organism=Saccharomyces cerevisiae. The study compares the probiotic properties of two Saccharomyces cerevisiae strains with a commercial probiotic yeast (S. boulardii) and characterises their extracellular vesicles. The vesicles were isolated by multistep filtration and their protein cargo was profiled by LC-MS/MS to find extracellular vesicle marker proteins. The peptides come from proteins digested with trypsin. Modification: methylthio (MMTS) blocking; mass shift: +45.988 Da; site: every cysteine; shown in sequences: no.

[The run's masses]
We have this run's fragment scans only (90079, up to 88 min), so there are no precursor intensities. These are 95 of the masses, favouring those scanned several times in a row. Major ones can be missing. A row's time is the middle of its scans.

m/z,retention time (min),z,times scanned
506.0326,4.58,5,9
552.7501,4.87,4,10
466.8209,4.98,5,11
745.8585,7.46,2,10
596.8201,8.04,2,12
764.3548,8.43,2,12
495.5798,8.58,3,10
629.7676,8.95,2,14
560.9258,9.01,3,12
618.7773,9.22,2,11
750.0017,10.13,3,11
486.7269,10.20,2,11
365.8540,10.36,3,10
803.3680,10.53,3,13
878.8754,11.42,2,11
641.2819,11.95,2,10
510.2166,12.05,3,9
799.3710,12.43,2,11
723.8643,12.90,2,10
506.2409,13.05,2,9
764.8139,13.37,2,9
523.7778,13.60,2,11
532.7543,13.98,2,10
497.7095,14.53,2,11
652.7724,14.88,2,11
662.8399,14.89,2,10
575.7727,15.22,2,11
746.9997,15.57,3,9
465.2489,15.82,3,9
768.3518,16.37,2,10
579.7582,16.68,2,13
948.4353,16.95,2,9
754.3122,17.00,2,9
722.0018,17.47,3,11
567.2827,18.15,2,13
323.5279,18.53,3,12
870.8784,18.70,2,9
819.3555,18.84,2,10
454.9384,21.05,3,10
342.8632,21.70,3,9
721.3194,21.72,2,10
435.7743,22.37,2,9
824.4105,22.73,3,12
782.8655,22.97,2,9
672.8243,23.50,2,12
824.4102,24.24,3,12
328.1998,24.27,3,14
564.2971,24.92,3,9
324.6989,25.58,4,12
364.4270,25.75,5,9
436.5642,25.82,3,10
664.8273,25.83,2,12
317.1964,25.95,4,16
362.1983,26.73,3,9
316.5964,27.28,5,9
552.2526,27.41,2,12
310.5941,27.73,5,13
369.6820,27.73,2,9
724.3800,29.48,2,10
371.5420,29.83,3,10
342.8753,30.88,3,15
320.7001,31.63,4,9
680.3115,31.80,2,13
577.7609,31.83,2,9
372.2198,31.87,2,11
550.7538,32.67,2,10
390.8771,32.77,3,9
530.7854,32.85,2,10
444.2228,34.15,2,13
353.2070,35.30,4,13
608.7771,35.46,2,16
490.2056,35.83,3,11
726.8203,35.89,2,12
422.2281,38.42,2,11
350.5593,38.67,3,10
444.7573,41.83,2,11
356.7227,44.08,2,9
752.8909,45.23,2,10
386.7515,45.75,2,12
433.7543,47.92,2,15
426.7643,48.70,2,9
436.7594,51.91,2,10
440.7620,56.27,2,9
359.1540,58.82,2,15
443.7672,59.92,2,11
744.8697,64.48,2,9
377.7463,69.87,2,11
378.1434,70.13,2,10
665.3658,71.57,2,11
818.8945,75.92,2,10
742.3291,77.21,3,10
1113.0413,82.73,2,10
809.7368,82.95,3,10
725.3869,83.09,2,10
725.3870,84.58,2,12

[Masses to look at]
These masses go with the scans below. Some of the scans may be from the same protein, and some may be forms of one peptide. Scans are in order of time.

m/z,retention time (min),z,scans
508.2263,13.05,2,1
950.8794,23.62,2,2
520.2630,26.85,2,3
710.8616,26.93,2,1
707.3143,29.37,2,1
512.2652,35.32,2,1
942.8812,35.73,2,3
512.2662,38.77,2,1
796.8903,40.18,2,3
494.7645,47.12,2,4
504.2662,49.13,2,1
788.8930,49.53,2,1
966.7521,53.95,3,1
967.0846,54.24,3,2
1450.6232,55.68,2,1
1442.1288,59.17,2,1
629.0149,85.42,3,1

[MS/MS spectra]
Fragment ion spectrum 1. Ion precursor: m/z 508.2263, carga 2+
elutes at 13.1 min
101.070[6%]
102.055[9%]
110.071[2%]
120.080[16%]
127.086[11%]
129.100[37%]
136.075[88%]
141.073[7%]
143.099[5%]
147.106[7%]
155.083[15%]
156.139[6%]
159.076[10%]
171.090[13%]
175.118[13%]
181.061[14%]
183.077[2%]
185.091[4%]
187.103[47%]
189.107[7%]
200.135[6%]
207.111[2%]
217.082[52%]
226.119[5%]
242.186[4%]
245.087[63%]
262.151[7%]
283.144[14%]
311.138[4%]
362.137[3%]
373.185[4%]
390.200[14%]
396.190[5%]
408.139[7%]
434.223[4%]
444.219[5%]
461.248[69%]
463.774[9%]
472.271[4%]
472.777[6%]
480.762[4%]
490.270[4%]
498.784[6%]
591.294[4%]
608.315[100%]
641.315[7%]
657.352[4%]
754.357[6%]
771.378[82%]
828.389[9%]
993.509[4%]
Match: DEYFAQSR
How sure: 99%
Source protein: Glucan endo-1,3-beta-D-glucosidase 1 (DSE4, P53753)
Assigned peaks: 101.07 imm(Q), 102.06 imm(E), 120.08 imm(F), 136.08 imm(Y), 175.12 y1, 217.08 a2, 262.15 y2, 283.14 internal YF-CO, 311.14 internal YF, 373.19 y3-NH3, 408.14 b3, 444.22 y4-NH3, 461.25 y4, 591.29 y5-NH3, 608.32 y5, 754.36 y6-NH3, 771.38 y6

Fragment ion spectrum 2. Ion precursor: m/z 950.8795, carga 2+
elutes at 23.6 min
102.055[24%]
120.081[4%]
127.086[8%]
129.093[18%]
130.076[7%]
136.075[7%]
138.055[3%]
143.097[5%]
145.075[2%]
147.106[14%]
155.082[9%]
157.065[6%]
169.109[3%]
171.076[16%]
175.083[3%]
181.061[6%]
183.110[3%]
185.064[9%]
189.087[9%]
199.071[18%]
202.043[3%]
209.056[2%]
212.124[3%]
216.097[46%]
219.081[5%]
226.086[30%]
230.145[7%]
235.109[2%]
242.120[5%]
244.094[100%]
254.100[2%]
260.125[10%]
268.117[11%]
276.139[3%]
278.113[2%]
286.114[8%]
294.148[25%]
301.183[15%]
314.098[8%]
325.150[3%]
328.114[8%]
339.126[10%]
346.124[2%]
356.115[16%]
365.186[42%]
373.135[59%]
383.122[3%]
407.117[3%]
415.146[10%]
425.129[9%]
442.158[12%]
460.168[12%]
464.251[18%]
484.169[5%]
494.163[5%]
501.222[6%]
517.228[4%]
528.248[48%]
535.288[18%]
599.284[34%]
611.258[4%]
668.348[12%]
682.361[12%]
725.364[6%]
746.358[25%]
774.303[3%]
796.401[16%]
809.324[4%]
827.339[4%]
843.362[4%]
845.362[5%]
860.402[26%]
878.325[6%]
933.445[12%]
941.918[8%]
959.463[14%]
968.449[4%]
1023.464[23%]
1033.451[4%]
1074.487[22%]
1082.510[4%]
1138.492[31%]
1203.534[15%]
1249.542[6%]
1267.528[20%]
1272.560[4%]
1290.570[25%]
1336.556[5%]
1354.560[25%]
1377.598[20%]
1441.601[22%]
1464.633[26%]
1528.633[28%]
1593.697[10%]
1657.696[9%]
Match: NEESSSEDYNFAYAM(ox)K
How sure: 99%
Source protein: Glucan endo-1,3-beta-D-glucosidase 1 (DSE4, P53753)
Assigned peaks: 102.06 imm(E), 120.08 imm(F), 136.08 imm(Y), 216.10 a2, 219.08 internal AM(ox), 226.09 b2-H2O, 235.11 internal AY, 244.09 b2, 276.14 y2-H2O, 278.11 internal YN, 294.15 y2, 328.11 internal EES-H2O, 346.12 internal EES, 356.12 b3-NH3, 365.19 y3, 373.14 b3, 442.16 b4-H2O, 460.17 b4, 464.25 y4-CH4SO, 528.25 y4, 535.29 y5-CH4SO, 599.28 y5, 682.36 y6-CH4SO, 746.36 y6, 796.40 y7-CH4SO, 843.36 y7-NH3, 860.40 y7, 959.46 y8-CH4SO, 1023.46 y8, 1074.49 y9-CH4SO, 1138.49 y9, 1203.53 y10-CH4SO, 1249.54 y10-H2O, 1267.53 y10, 1290.57 y11-CH4SO, 1336.56 y11-H2O, 1354.56 y11, 1377.60 y12-CH4SO, 1441.60 y12, 1464.63 y13-CH4SO, 1528.63 y13, 1657.70 y14

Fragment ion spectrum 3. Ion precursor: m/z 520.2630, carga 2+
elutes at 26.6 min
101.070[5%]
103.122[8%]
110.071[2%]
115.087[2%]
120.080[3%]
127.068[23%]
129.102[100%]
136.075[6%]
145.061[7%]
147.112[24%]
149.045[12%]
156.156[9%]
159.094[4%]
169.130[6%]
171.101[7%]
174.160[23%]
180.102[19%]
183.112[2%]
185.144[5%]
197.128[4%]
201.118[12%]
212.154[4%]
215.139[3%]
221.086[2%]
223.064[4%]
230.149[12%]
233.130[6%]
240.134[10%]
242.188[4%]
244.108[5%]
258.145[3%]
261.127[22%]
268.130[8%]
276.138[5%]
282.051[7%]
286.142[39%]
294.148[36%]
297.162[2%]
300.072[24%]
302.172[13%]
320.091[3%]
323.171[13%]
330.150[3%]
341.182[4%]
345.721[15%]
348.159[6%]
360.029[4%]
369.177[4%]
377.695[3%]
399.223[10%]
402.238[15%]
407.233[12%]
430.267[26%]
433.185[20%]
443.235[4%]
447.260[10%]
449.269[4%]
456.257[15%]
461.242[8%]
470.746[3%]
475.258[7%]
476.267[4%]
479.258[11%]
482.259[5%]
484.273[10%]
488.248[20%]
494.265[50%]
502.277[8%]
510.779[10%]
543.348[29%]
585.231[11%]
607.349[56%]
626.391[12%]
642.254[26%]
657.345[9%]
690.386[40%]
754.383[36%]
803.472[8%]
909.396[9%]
Match: GDLM(ox)ISIM(ox)K
How sure: 99%
Source protein: Glucan endo-1,3-beta-D-glucosidase 1 (DSE4, P53753)
Assigned peaks: 129.10 y1-H2O, 145.06 a2, 147.11 y1, 230.15 y2-CH4SO, 258.15 a3, 268.13 b3-H2O, 276.14 y2-H2O, 286.14 b3, 294.15 y2, 330.15 internal M(ox)IS-H2O, 348.16 internal M(ox)IS, 369.18 b4-CH4SO, 377.70 y6^2, 407.23 y3, 430.27 y4-CH4SO, 461.24 internal LM(ox)IS, 482.26 b5-CH4SO, 494.27 y4, 543.35 y5-CH4SO, 607.35 y5, 690.39 y6-CH4SO, 754.38 y6, 803.47 y7-CH4SO

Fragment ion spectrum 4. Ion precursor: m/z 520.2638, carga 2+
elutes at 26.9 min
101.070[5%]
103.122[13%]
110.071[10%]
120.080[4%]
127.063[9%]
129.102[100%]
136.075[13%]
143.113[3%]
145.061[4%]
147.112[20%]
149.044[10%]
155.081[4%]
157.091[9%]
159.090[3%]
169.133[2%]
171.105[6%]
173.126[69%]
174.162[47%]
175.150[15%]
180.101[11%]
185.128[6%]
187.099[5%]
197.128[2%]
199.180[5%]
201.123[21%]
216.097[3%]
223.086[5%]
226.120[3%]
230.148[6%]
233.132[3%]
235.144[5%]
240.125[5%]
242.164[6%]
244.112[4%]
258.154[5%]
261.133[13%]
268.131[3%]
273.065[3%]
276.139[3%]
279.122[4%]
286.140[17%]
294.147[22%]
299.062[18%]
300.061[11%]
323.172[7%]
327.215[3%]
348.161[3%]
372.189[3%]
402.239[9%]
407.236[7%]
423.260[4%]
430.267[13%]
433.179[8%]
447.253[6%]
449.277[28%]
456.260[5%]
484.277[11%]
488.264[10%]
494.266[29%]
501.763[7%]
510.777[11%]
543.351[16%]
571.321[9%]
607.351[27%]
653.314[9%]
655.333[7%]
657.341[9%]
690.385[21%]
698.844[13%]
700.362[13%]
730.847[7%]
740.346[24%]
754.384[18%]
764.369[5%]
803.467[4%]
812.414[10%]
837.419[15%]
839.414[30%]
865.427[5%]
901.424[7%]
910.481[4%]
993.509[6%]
The same precursor as scan 3 and at about the same time. Shared peaks include scan 3's b3, y1, y2, y3, y4, y5 and y6.
Match: GDLM(ox)ISIM(ox)K
How sure: 99%
Source protein: Glucan endo-1,3-beta-D-glucosidase 1 (DSE4, P53753)
Assigned peaks: 129.10 y1-H2O, 145.06 a2, 147.11 y1, 268.13 b3-H2O, 276.14 y2-H2O, 286.14 b3, 294.15 y2, 407.24 y3, 430.27 y4-CH4SO, 433.18 b4, 488.26 p-CH4SO^2, 494.27 y4, 543.35 y5-CH4SO, 607.35 y5, 690.39 y6-CH4SO, 754.38 y6, 803.47 y7-CH4SO

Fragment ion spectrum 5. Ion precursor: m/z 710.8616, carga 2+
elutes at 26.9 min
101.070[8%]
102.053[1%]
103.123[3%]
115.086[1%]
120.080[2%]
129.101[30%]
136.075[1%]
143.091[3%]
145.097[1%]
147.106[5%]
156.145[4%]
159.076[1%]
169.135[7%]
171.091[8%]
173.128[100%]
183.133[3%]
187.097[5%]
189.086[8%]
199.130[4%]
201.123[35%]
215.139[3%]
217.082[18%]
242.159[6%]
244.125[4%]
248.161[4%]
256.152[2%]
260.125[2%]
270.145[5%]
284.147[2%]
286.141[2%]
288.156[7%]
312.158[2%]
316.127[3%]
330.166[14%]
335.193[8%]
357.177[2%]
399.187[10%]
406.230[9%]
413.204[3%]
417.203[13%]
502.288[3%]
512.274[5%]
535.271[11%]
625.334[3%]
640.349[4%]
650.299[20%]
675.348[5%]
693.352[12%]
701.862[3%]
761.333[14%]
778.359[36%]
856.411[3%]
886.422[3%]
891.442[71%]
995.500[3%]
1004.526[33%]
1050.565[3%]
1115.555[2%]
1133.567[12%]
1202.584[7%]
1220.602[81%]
Match: TVSEIIQDEASTK
How sure: 99%
Source protein: Glucan endo-1,3-beta-D-glucosidase 1 (DSE4, P53753)
Assigned peaks: 101.07 imm(Q), 129.10 y1-H2O, 159.08 internal AS, 173.13 a2, 189.09 internal ST, 201.12 b2, 217.08 internal SE, 248.16 y2, 260.13 internal AST, 270.15 b3-H2O, 288.16 b3, 312.16 internal SEI-H2O, 330.17 internal SEI, 335.19 y3, 357.18 internal IQD, 399.19 b4-H2O, 406.23 y4, 417.20 b4, 512.27 b5-H2O, 535.27 y5, 650.30 y6, 701.86 p-H2O^2, 761.33 y7-NH3, 778.36 y7, 891.44 y8, 1004.53 y9, 1115.56 y10-H2O, 1133.57 y10, 1202.58 y11-H2O, 1220.60 y11

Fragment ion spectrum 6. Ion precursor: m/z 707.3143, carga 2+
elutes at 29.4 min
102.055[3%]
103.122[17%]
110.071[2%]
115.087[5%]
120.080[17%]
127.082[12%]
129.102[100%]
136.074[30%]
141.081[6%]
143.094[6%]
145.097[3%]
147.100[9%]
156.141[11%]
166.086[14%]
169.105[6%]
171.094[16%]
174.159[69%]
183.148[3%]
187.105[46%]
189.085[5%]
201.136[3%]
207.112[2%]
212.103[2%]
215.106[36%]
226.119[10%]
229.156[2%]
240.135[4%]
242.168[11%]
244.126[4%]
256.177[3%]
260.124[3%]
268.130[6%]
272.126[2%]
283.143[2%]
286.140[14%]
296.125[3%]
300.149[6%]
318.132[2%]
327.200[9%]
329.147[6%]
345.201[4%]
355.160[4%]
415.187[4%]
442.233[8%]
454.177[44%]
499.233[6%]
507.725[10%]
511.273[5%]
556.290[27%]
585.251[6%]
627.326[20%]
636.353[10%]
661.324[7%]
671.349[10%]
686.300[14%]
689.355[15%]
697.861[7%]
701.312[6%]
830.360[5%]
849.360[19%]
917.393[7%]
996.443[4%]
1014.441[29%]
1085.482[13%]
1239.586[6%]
Match: DVANPSEKDEYF
How sure: 99%
Source protein: Glucan endo-1,3-beta-D-glucosidase 1 (DSE4, P53753)
Assigned peaks: 102.06 imm(E), 120.08 imm(F), 136.07 imm(Y), 166.09 y1, 187.11 a2, 215.11 b2, 268.13 b3-H2O, 286.14 b3, 329.15 y2, 442.23 internal PSEK, 507.73 y8^2, 686.30 internal PSEKDE, 701.31 y5, 830.36 y6, 917.39 y7, 996.44 y8-H2O, 1014.44 y8, 1085.48 b10

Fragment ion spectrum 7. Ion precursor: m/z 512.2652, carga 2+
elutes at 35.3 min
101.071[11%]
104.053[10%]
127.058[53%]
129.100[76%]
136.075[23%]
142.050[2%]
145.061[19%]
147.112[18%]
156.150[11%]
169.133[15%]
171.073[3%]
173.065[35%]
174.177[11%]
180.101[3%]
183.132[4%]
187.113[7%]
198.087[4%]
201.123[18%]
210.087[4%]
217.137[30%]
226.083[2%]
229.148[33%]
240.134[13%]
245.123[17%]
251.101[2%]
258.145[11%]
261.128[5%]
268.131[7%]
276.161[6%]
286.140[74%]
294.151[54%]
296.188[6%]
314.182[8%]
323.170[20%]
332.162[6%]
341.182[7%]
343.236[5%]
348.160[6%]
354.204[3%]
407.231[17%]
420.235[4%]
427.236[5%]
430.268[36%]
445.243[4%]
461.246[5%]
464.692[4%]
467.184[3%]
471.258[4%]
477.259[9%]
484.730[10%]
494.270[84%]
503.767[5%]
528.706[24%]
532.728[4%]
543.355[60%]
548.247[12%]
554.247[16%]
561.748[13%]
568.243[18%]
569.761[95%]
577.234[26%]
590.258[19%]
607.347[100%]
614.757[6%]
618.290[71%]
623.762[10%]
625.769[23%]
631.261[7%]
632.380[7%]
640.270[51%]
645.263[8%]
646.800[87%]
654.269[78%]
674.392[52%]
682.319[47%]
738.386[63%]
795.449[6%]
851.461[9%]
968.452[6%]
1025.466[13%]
Against scan 3, the neutral mass is about 16.00 Da lighter. The peaks in common include that scan's b3, y1, y2, y3 and y5. Shifted by that mass: that scan's y6 to 738.39.
Match: GDLMISIM(ox)K
How sure: 99%
Source protein: Glucan endo-1,3-beta-D-glucosidase 1 (DSE4, P53753)
Assigned peaks: 104.05 imm(M), 145.06 a2, 147.11 y1, 258.15 a3, 268.13 b3-H2O, 286.14 b3, 294.15 y2, 332.16 internal MIS, 343.24 y3-CH4SO, 348.16 internal SIM(ox), 407.23 y3, 430.27 y4-CH4SO, 445.24 internal LMIS, 607.35 y5, 674.39 y6-CH4SO, 738.39 y6, 851.46 y7

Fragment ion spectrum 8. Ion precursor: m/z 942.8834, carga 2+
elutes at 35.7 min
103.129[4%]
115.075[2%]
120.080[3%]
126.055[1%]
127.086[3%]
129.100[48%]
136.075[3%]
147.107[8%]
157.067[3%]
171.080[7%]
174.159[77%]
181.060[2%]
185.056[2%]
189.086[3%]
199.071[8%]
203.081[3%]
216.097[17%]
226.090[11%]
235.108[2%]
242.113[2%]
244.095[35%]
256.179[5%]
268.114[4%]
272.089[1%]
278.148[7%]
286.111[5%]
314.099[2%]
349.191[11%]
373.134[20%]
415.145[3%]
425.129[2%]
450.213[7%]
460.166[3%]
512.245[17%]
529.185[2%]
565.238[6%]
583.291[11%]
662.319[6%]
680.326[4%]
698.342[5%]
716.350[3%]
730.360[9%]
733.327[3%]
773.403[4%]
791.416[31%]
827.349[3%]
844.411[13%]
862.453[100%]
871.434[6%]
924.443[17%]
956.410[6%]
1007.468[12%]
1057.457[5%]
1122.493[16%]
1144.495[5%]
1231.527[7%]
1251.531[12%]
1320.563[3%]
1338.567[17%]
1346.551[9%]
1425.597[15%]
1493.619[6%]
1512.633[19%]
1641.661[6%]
Against scan 2, this peptide measures about 15.99 Da lighter. The peaks in common include that scan's b2, b3 and b4. Moved by the same mass: scan 2's y2 to 278.15, y3 to 349.19, y4 to 512.25, y5 to 583.29, y6 to 730.36.
Match: NEESSSEDYNFAYAMK
How sure: 99%
Source protein: Glucan endo-1,3-beta-D-glucosidase 1 (DSE4, P53753)
Assigned peaks: 120.08 imm(F), 136.08 imm(Y), 216.10 a2, 244.10 b2, 278.15 y2, 349.19 y3, 373.13 b3, 460.17 b4, 512.25 y4, 529.19 b5-H2O, 583.29 y5, 730.36 y6, 844.41 y7, 1007.47 y8, 1122.49 y9, 1251.53 y10, 1320.56 y11-H2O, 1338.57 y11, 1425.60 y12, 1512.63 y13, 1641.66 y14

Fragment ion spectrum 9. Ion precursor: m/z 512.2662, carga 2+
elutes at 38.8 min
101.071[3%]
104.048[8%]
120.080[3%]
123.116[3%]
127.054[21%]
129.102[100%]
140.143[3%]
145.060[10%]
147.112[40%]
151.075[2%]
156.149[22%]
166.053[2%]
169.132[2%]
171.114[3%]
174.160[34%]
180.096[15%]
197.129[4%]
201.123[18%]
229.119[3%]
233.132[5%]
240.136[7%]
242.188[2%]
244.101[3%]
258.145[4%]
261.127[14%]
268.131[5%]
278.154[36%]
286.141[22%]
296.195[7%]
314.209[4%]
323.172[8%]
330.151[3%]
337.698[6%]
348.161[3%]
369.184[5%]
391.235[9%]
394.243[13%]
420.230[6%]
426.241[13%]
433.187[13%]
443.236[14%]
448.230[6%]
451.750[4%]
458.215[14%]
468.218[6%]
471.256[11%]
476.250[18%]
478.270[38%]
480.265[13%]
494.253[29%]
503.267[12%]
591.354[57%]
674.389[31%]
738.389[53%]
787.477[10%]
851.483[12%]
The same precursor as scan 7, but 3 min later. A modification may sit on another residue here, which would move the fragments between the two sites. Recurring here: scan 7's b3, y1 and y6.
Match: GDLM(ox)ISIMK
How sure: 99%
Source protein: Glucan endo-1,3-beta-D-glucosidase 1 (DSE4, P53753)
Assigned peaks: 129.10 y1-H2O, 145.06 a2, 147.11 y1, 201.12 internal IS, 229.12 internal DL, 258.15 a3, 261.13 y2-NH3, 268.13 b3-H2O, 278.15 y2, 286.14 b3, 296.20 internal ISI-H2O, 314.21 internal ISI, 330.15 internal M(ox)IS-H2O, 348.16 internal M(ox)IS, 391.24 y3, 394.24 y7-CH4SO^2, 426.24 y7^2, 478.27 y4, 480.27 p-CH4SO^2, 591.35 y5, 674.39 y6-CH4SO, 738.39 y6, 787.48 y7-CH4SO, 851.48 y7

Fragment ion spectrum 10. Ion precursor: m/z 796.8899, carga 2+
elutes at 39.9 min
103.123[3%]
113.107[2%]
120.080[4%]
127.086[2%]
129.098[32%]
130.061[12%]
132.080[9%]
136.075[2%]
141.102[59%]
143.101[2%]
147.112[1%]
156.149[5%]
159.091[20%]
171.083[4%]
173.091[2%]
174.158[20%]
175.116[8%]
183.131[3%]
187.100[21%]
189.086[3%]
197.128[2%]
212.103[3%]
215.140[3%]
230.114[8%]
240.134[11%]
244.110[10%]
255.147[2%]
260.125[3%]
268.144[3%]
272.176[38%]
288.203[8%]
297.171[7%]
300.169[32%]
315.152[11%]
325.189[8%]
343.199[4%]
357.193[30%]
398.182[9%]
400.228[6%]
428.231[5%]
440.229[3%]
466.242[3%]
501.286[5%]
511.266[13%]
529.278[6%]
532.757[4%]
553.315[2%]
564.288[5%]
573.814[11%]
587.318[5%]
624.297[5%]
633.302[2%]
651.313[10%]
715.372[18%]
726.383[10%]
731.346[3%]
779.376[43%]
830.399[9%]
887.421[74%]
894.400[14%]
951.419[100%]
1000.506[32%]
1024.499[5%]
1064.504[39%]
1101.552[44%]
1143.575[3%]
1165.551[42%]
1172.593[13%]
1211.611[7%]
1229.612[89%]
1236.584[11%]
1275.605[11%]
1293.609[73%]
Match: LWGATIGDQSM(ox)ELR
How sure: 99%
Source protein: Glucan endo-1,3-beta-D-glucosidase 1 (DSE4, P53753)
Assigned peaks: 159.09 imm(W), 173.09 internal AT, 175.12 y1, 197.13 internal TI-H2O, 212.10 internal GAT-H2O, 215.14 internal TI, 230.11 internal GAT, 244.11 internal WG, 272.18 a2, 288.20 y2, 300.17 b2, 343.20 internal GATI, 357.19 b3, 428.23 b4, 501.29 a5, 511.27 b5-H2O, 529.28 b5, 532.76 y9^2, 564.29 y4, 587.32 y5-CH4SO, 633.30 y5-H2O, 651.31 y5, 715.37 y6-CH4SO, 731.35 y13-H2O^2, 779.38 y6, 830.40 y7-CH4SO, 887.42 y8-CH4SO, 894.40 y7, 951.42 y8, 1000.51 y9-CH4SO, 1064.50 y9, 1101.55 y10-CH4SO, 1165.55 y10, 1172.59 y11-CH4SO, 1229.61 y12-CH4SO, 1236.58 y11, 1275.61 y12-H2O, 1293.61 y12

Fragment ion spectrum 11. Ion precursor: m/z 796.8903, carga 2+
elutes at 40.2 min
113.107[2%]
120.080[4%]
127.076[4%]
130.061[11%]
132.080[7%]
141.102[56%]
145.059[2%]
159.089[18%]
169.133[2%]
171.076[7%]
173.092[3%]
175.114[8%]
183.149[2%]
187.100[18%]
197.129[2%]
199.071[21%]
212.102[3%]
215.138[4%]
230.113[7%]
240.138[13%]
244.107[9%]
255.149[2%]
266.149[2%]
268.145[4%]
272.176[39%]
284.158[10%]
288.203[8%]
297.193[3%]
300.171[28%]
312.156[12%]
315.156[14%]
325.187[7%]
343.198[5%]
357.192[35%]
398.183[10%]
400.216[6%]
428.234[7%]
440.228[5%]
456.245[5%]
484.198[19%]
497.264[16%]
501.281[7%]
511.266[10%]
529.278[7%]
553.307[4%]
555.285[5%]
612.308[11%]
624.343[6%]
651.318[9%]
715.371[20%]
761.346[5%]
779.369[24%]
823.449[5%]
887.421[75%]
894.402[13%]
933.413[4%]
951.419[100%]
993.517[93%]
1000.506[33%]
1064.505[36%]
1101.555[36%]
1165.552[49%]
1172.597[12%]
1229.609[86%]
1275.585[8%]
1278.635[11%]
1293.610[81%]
Same precursor as scan 10 and at about the same time. Shared peaks include that scan's y2, y5, y6, y7, y8, y9, y10 and y12.
Match: LWGATIGDQSM(ox)ELR
How sure: 99%
Source protein: Glucan endo-1,3-beta-D-glucosidase 1 (DSE4, P53753)
Assigned peaks: 159.09 imm(W), 173.09 internal AT, 197.13 internal TI-H2O, 212.10 internal GAT-H2O, 215.14 internal TI, 230.11 internal GAT, 244.11 internal WG, 272.18 a2, 288.20 y2, 300.17 b2, 343.20 internal GATI, 357.19 b3, 400.22 y3-NH3, 428.23 b4, 501.28 a5, 511.27 b5-H2O, 529.28 b5, 624.34 b6-H2O, 651.32 y5, 715.37 y6-CH4SO, 779.37 y6, 887.42 y8-CH4SO, 894.40 y7, 933.41 y8-H2O, 951.42 y8, 1000.51 y9-CH4SO, 1064.51 y9, 1101.56 y10-CH4SO, 1165.55 y10, 1172.60 y11-CH4SO, 1229.61 y12-CH4SO, 1293.61 y12

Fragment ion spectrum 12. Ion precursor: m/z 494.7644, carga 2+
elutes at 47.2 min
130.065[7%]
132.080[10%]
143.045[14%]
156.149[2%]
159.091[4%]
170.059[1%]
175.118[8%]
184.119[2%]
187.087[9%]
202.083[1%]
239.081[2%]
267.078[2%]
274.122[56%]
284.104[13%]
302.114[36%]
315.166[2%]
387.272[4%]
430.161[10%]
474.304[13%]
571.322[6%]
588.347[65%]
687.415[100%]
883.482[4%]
Match: DWVNSLVR
How sure: 99%
Source protein: Glucan endo-1,3-beta-D-glucosidase 1 (DSE4, P53753)
Assigned peaks: 159.09 imm(W), 175.12 y1, 202.08 internal NS, 274.12 a2, 284.10 b2-H2O, 302.11 b2, 315.17 internal NSL, 387.27 y3, 474.30 y4, 571.32 y5-NH3, 588.35 y5, 687.42 y6

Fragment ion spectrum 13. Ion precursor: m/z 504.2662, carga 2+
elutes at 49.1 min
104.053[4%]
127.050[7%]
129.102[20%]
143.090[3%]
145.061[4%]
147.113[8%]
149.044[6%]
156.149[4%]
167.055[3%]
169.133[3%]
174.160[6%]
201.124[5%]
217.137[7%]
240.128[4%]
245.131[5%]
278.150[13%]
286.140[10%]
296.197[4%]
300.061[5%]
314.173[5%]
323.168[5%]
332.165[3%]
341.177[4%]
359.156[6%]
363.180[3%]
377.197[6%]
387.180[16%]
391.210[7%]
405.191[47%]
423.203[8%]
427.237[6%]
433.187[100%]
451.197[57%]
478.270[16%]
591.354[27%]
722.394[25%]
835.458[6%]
Against scan 7, this peptide measures about 16.00 Da lighter. Recurring here: scan 7's b3 and y1. Moved by the same mass: scan 7's y2 to 278.15, y5 to 591.35, y6 to 722.39.
Match: GDLMISIMK
How sure: 99%
Source protein: Glucan endo-1,3-beta-D-glucosidase 1 (DSE4, P53753)
Assigned peaks: 104.05 imm(M), 129.10 y1-H2O, 145.06 a2, 147.11 y1, 278.15 y2, 286.14 b3, 332.17 internal MIS, 478.27 y4, 591.35 y5, 722.39 y6

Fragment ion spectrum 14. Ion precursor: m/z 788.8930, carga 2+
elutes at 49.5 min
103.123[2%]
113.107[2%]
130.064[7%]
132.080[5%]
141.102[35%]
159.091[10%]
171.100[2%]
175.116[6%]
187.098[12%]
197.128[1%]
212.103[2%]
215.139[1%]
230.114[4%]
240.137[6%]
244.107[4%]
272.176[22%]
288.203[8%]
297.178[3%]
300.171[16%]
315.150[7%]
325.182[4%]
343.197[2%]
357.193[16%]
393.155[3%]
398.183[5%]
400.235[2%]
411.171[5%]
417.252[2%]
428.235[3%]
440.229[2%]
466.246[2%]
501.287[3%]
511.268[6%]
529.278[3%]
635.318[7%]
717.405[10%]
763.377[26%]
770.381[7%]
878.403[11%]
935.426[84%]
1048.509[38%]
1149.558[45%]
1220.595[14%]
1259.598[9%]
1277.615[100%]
Compared with scan 10, this peptide measures about 15.99 Da lighter. Shared peaks include scan 10's b2, b3, b5 and y2. Shifted by that mass: scan 10's y5 to 635.32, y6 to 763.38, y7 to 878.40, y8 to 935.43, y9 to 1048.51.
Match: LWGATIGDQSMELR
How sure: 99%
Source protein: Glucan endo-1,3-beta-D-glucosidase 1 (DSE4, P53753)
Assigned peaks: 159.09 imm(W), 197.13 internal TI-H2O, 212.10 internal GAT-H2O, 215.14 internal TI, 230.11 internal GAT, 244.11 internal WG, 272.18 a2, 288.20 y2, 300.17 b2, 343.20 internal GATI, 357.19 b3, 511.27 b5-H2O, 529.28 b5, 635.32 y5, 763.38 y6, 878.40 y7, 935.43 y8, 1048.51 y9, 1149.56 y10, 1220.60 y11, 1259.60 y12-H2O, 1277.62 y12

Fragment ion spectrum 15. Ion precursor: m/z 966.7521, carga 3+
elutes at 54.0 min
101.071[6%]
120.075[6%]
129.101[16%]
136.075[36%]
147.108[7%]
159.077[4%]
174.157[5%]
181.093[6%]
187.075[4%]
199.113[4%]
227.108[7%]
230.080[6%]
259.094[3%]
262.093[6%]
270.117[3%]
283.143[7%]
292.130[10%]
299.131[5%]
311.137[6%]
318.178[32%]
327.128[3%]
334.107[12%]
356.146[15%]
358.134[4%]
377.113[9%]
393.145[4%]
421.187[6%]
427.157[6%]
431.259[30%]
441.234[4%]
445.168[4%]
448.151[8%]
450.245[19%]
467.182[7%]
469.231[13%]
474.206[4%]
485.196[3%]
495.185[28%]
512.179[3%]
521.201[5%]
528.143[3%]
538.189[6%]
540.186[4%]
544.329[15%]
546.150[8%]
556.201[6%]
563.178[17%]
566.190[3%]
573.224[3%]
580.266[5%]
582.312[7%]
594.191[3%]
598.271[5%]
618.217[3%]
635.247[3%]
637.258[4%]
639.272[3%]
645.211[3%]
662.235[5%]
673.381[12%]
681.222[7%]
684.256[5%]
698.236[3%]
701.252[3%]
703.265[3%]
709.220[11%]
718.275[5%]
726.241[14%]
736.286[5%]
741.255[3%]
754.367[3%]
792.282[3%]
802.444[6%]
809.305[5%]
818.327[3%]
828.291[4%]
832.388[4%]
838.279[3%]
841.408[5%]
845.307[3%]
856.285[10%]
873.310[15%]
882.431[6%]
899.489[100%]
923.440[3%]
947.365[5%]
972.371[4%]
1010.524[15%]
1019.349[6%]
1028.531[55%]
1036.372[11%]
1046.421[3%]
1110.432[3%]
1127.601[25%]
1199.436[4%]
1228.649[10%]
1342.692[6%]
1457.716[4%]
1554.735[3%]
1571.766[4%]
Match: DAM(ox)NDYFYYQNDNTVEPEEIIGNK
How sure: 99%
Source protein: Glucan endo-1,3-beta-D-glucosidase 1 (DSE4, P53753)
Assigned peaks: 101.07 imm(Q), 136.08 imm(Y), 159.08 a2, 187.08 b2, 230.08 internal ND, 259.09 internal EE, 283.14 internal YF-CO, 292.13 internal YQ, 311.14 internal YF, 318.18 y3, 334.11 b3, 356.15 internal EPE, 358.13 internal QND, 377.11 internal M(ox)ND, 393.15 internal NDY, 431.26 y4, 441.23 y8-H2O^2, 445.17 internal NDNT, 448.15 b4, 450.25 y8^2, 469.23 internal PEEI, 474.21 internal YFY, 521.20 internal YQND, 546.15 b5-NH3, 563.18 b5, 582.31 internal PEEII, 673.38 y6, 709.22 b6-NH3, 726.24 b6, 802.44 y7, 841.41 y15-H2O^2, 856.29 b7-NH3, 873.31 b7, 899.49 y8, 923.44 y16-NH3^2, 972.37 b8-CH4SO, 1010.52 y9-H2O, 1019.35 b8-NH3, 1028.53 y9, 1036.37 b8, 1127.60 y10, 1199.44 b9, 1228.65 y11, 1342.69 y12, 1457.72 y13, 1554.74 y14-NH3, 1571.77 y14

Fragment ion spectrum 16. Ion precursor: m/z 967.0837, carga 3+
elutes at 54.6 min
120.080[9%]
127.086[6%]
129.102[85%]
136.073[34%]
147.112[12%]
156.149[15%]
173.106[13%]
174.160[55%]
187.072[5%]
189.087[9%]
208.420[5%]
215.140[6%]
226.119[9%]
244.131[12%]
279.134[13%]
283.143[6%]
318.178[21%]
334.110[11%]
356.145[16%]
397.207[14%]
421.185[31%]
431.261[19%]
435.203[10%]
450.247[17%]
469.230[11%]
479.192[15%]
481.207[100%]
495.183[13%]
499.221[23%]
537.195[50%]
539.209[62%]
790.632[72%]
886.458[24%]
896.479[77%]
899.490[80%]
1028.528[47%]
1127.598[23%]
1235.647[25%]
Match: DAM(ox)NDYFYYQNDNTVEPEEIIGNK with an M+1 precursor
How sure: 60%
Other contenders: DAM(ox)N(deam)DYFYYQNDNTVEPEEIIGNK (prob. 10%); DAM(ox)NDYFYYQN(deam)DNTVEPEEIIGNK (prob. 10%); DAM(ox)NDYFYYQNDN(deam)TVEPEEIIGNK (prob. 5%); something else (prob. 15%)
A deamidated peptide is hard to tell from a heavier isotope of the unmodified one.
Source protein: Glucan endo-1,3-beta-D-glucosidase 1 (DSE4, P53753)
Assigned peaks (best match): 120.08 imm(F), 129.10 y1-H2O, 147.11 y1, 187.07 b2, 244.13 y2-NH3, 318.18 y3, 334.11 b3, 356.15 internal EPE, 431.26 y4, 450.25 y8^2, 469.23 internal PEEI, 899.49 y8, 1028.53 y9, 1127.60 y10

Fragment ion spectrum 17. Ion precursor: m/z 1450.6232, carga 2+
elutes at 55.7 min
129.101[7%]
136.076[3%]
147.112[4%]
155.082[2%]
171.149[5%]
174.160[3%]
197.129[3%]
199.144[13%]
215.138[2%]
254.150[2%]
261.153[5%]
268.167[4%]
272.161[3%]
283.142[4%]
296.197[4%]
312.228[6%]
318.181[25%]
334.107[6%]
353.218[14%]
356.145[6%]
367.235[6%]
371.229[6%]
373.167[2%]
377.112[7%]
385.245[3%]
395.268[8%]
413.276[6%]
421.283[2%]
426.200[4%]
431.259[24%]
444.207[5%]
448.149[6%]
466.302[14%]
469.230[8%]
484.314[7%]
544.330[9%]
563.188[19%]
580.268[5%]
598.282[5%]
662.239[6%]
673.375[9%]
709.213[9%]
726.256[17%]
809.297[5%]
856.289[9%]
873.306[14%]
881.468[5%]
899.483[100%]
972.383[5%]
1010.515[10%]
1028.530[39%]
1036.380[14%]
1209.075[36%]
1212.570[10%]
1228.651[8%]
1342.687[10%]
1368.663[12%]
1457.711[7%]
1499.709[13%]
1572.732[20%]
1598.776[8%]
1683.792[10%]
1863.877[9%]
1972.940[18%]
Match: DAM(ox)NDYFYYQN(deam)DNTVEPEEIIGNK with an M+1 precursor
How sure: 90%
Source protein: Glucan endo-1,3-beta-D-glucosidase 1 (DSE4, P53753)
Assigned peaks: 129.10 y1-H2O, 136.08 imm(Y), 147.11 y1, 261.15 y2, 318.18 y3, 334.11 b3, 356.15 internal EPE, 377.11 internal M(ox)ND, 431.26 y4, 444.21 internal NTVE, 448.15 b4, 469.23 internal PEEI, 563.19 b5, 662.24 b6-CH4SO, 673.38 y6, 709.21 b6-NH3, 856.29 b7-NH3, 873.31 b7, 881.47 y8-H2O, 899.48 y8, 1010.52 y9-H2O, 1028.53 y9, 1036.38 b8, 1228.65 y11, 1342.69 y12, 1457.71 y13, 1572.73 y14, 1683.79 y15-NH3, 1863.88 y16

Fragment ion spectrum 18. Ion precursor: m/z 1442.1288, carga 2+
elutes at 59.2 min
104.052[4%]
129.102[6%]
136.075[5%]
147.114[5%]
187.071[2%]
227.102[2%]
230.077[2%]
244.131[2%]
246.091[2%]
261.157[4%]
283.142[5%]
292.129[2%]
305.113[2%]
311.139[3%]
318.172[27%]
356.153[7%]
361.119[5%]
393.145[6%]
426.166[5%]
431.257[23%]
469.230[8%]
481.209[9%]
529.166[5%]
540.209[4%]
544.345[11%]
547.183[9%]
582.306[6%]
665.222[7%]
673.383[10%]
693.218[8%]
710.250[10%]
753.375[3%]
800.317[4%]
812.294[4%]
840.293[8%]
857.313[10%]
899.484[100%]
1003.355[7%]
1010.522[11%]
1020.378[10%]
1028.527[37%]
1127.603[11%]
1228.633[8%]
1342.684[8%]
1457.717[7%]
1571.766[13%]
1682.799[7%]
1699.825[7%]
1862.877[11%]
Match: DAMNDYFYYQNDNTVEPEEIIGNK with an M+1 precursor
How sure: 99%
Source protein: Glucan endo-1,3-beta-D-glucosidase 1 (DSE4, P53753)
Assigned peaks: 104.05 imm(M), 129.10 y1-H2O, 136.08 imm(Y), 147.11 y1, 187.07 b2, 227.10 internal EP, 230.08 internal ND, 244.13 y2-NH3, 246.09 internal MN, 261.16 y2, 283.14 internal YF-CO, 292.13 internal YQ, 311.14 internal YF, 318.17 y3, 361.12 internal MND, 426.17 internal DYF, 431.26 y4, 469.23 internal PEEI, 529.17 b5-H2O, 540.21 internal NDYF, 544.35 y5, 547.18 b5, 673.38 y6, 693.22 b6-NH3, 710.25 b6, 840.29 b7-NH3, 857.31 b7, 899.48 y8, 1003.36 b8-NH3, 1010.52 y9-H2O, 1020.38 b8, 1028.53 y9, 1127.60 y10, 1228.63 y11, 1342.68 y12, 1457.72 y13, 1571.77 y14, 1682.80 y15-NH3, 1699.83 y15, 1862.88 y16

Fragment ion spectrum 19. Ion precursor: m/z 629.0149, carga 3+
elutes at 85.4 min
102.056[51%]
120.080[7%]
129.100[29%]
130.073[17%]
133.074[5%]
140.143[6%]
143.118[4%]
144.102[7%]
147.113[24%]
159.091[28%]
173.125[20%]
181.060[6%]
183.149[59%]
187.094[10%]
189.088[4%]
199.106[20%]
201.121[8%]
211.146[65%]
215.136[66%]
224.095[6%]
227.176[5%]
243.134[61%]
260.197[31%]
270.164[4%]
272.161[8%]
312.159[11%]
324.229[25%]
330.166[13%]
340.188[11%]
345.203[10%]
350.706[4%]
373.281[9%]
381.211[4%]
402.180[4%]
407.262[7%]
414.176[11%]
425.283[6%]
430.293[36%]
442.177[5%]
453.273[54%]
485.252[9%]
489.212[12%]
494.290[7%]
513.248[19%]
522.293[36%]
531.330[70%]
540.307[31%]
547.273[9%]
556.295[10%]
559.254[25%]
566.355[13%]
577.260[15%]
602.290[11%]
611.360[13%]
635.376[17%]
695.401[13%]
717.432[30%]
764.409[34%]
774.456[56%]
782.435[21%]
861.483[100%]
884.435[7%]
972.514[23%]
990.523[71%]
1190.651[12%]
Match: IEPIIESIESGWTGILK
How sure: 99%
Source protein: Glucan endo-1,3-beta-D-glucosidase 1 (DSE4, P53753)
Assigned peaks: 102.06 imm(E), 147.11 y1, 159.09 imm(W), 183.15 internal PI-CO, 211.15 internal PI, 215.14 a2, 227.18 internal II, 243.13 b2, 260.20 y2, 272.16 internal TGI, 312.16 internal IES-H2O, 324.23 internal PII, 330.17 internal IES, 340.19 b3, 350.71 y6-NH3^2, 373.28 y3, 402.18 internal GWTG, 453.27 b4, 540.31 internal PIIES, 566.36 b5, 695.40 b6, 717.43 y6, 774.46 y7, 782.44 b7, 861.48 y8, 972.51 y9-H2O, 990.52 y9, 1190.65 y11

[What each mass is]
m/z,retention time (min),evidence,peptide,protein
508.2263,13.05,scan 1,DEYFAQSR,DSE4
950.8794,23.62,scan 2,NEESSSEDYNFAYAM(ox)K,DSE4
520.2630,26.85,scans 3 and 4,GDLM(ox)ISIM(ox)K,DSE4
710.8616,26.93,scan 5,TVSEIIQDEASTK,DSE4
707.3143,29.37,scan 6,DVANPSEKDEYF,DSE4
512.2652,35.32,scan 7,GDLMISIM(ox)K,DSE4
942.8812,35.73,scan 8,NEESSSEDYNFAYAMK,DSE4
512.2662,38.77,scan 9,GDLM(ox)ISIMK,DSE4
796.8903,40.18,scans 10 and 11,LWGATIGDQSM(ox)ELR,DSE4
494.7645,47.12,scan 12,DWVNSLVR,DSE4
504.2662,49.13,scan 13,GDLMISIMK,DSE4
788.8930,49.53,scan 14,LWGATIGDQSMELR,DSE4
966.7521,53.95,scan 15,DAM(ox)NDYFYYQNDNTVEPEEIIGNK,DSE4
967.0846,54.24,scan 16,DAM(ox)NDYFYYQNDNTVEPEEIIGNK with an M+1 precursor (uncertain),DSE4
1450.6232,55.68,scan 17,DAM(ox)NDYFYYQN(deam)DNTVEPEEIIGNK with an M+1 precursor,DSE4
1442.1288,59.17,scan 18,DAMNDYFYYQNDNTVEPEEIIGNK with an M+1 precursor,DSE4
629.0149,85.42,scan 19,IEPIIESIESGWTGILK,DSE4

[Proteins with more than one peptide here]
- Scans 1, 2, 3, 4, 5, 6, 7, 8, 9, 10, 11, 12, 13, 14, 15, 16, 17, 18 and 19: 9 peptides of Glucan endo-1,3-beta-D-glucosidase 1 (DSE4, P53753). These scans cover residues 798-810, 895-918, 940-1002 and 1054-1070 of its 1117 residues.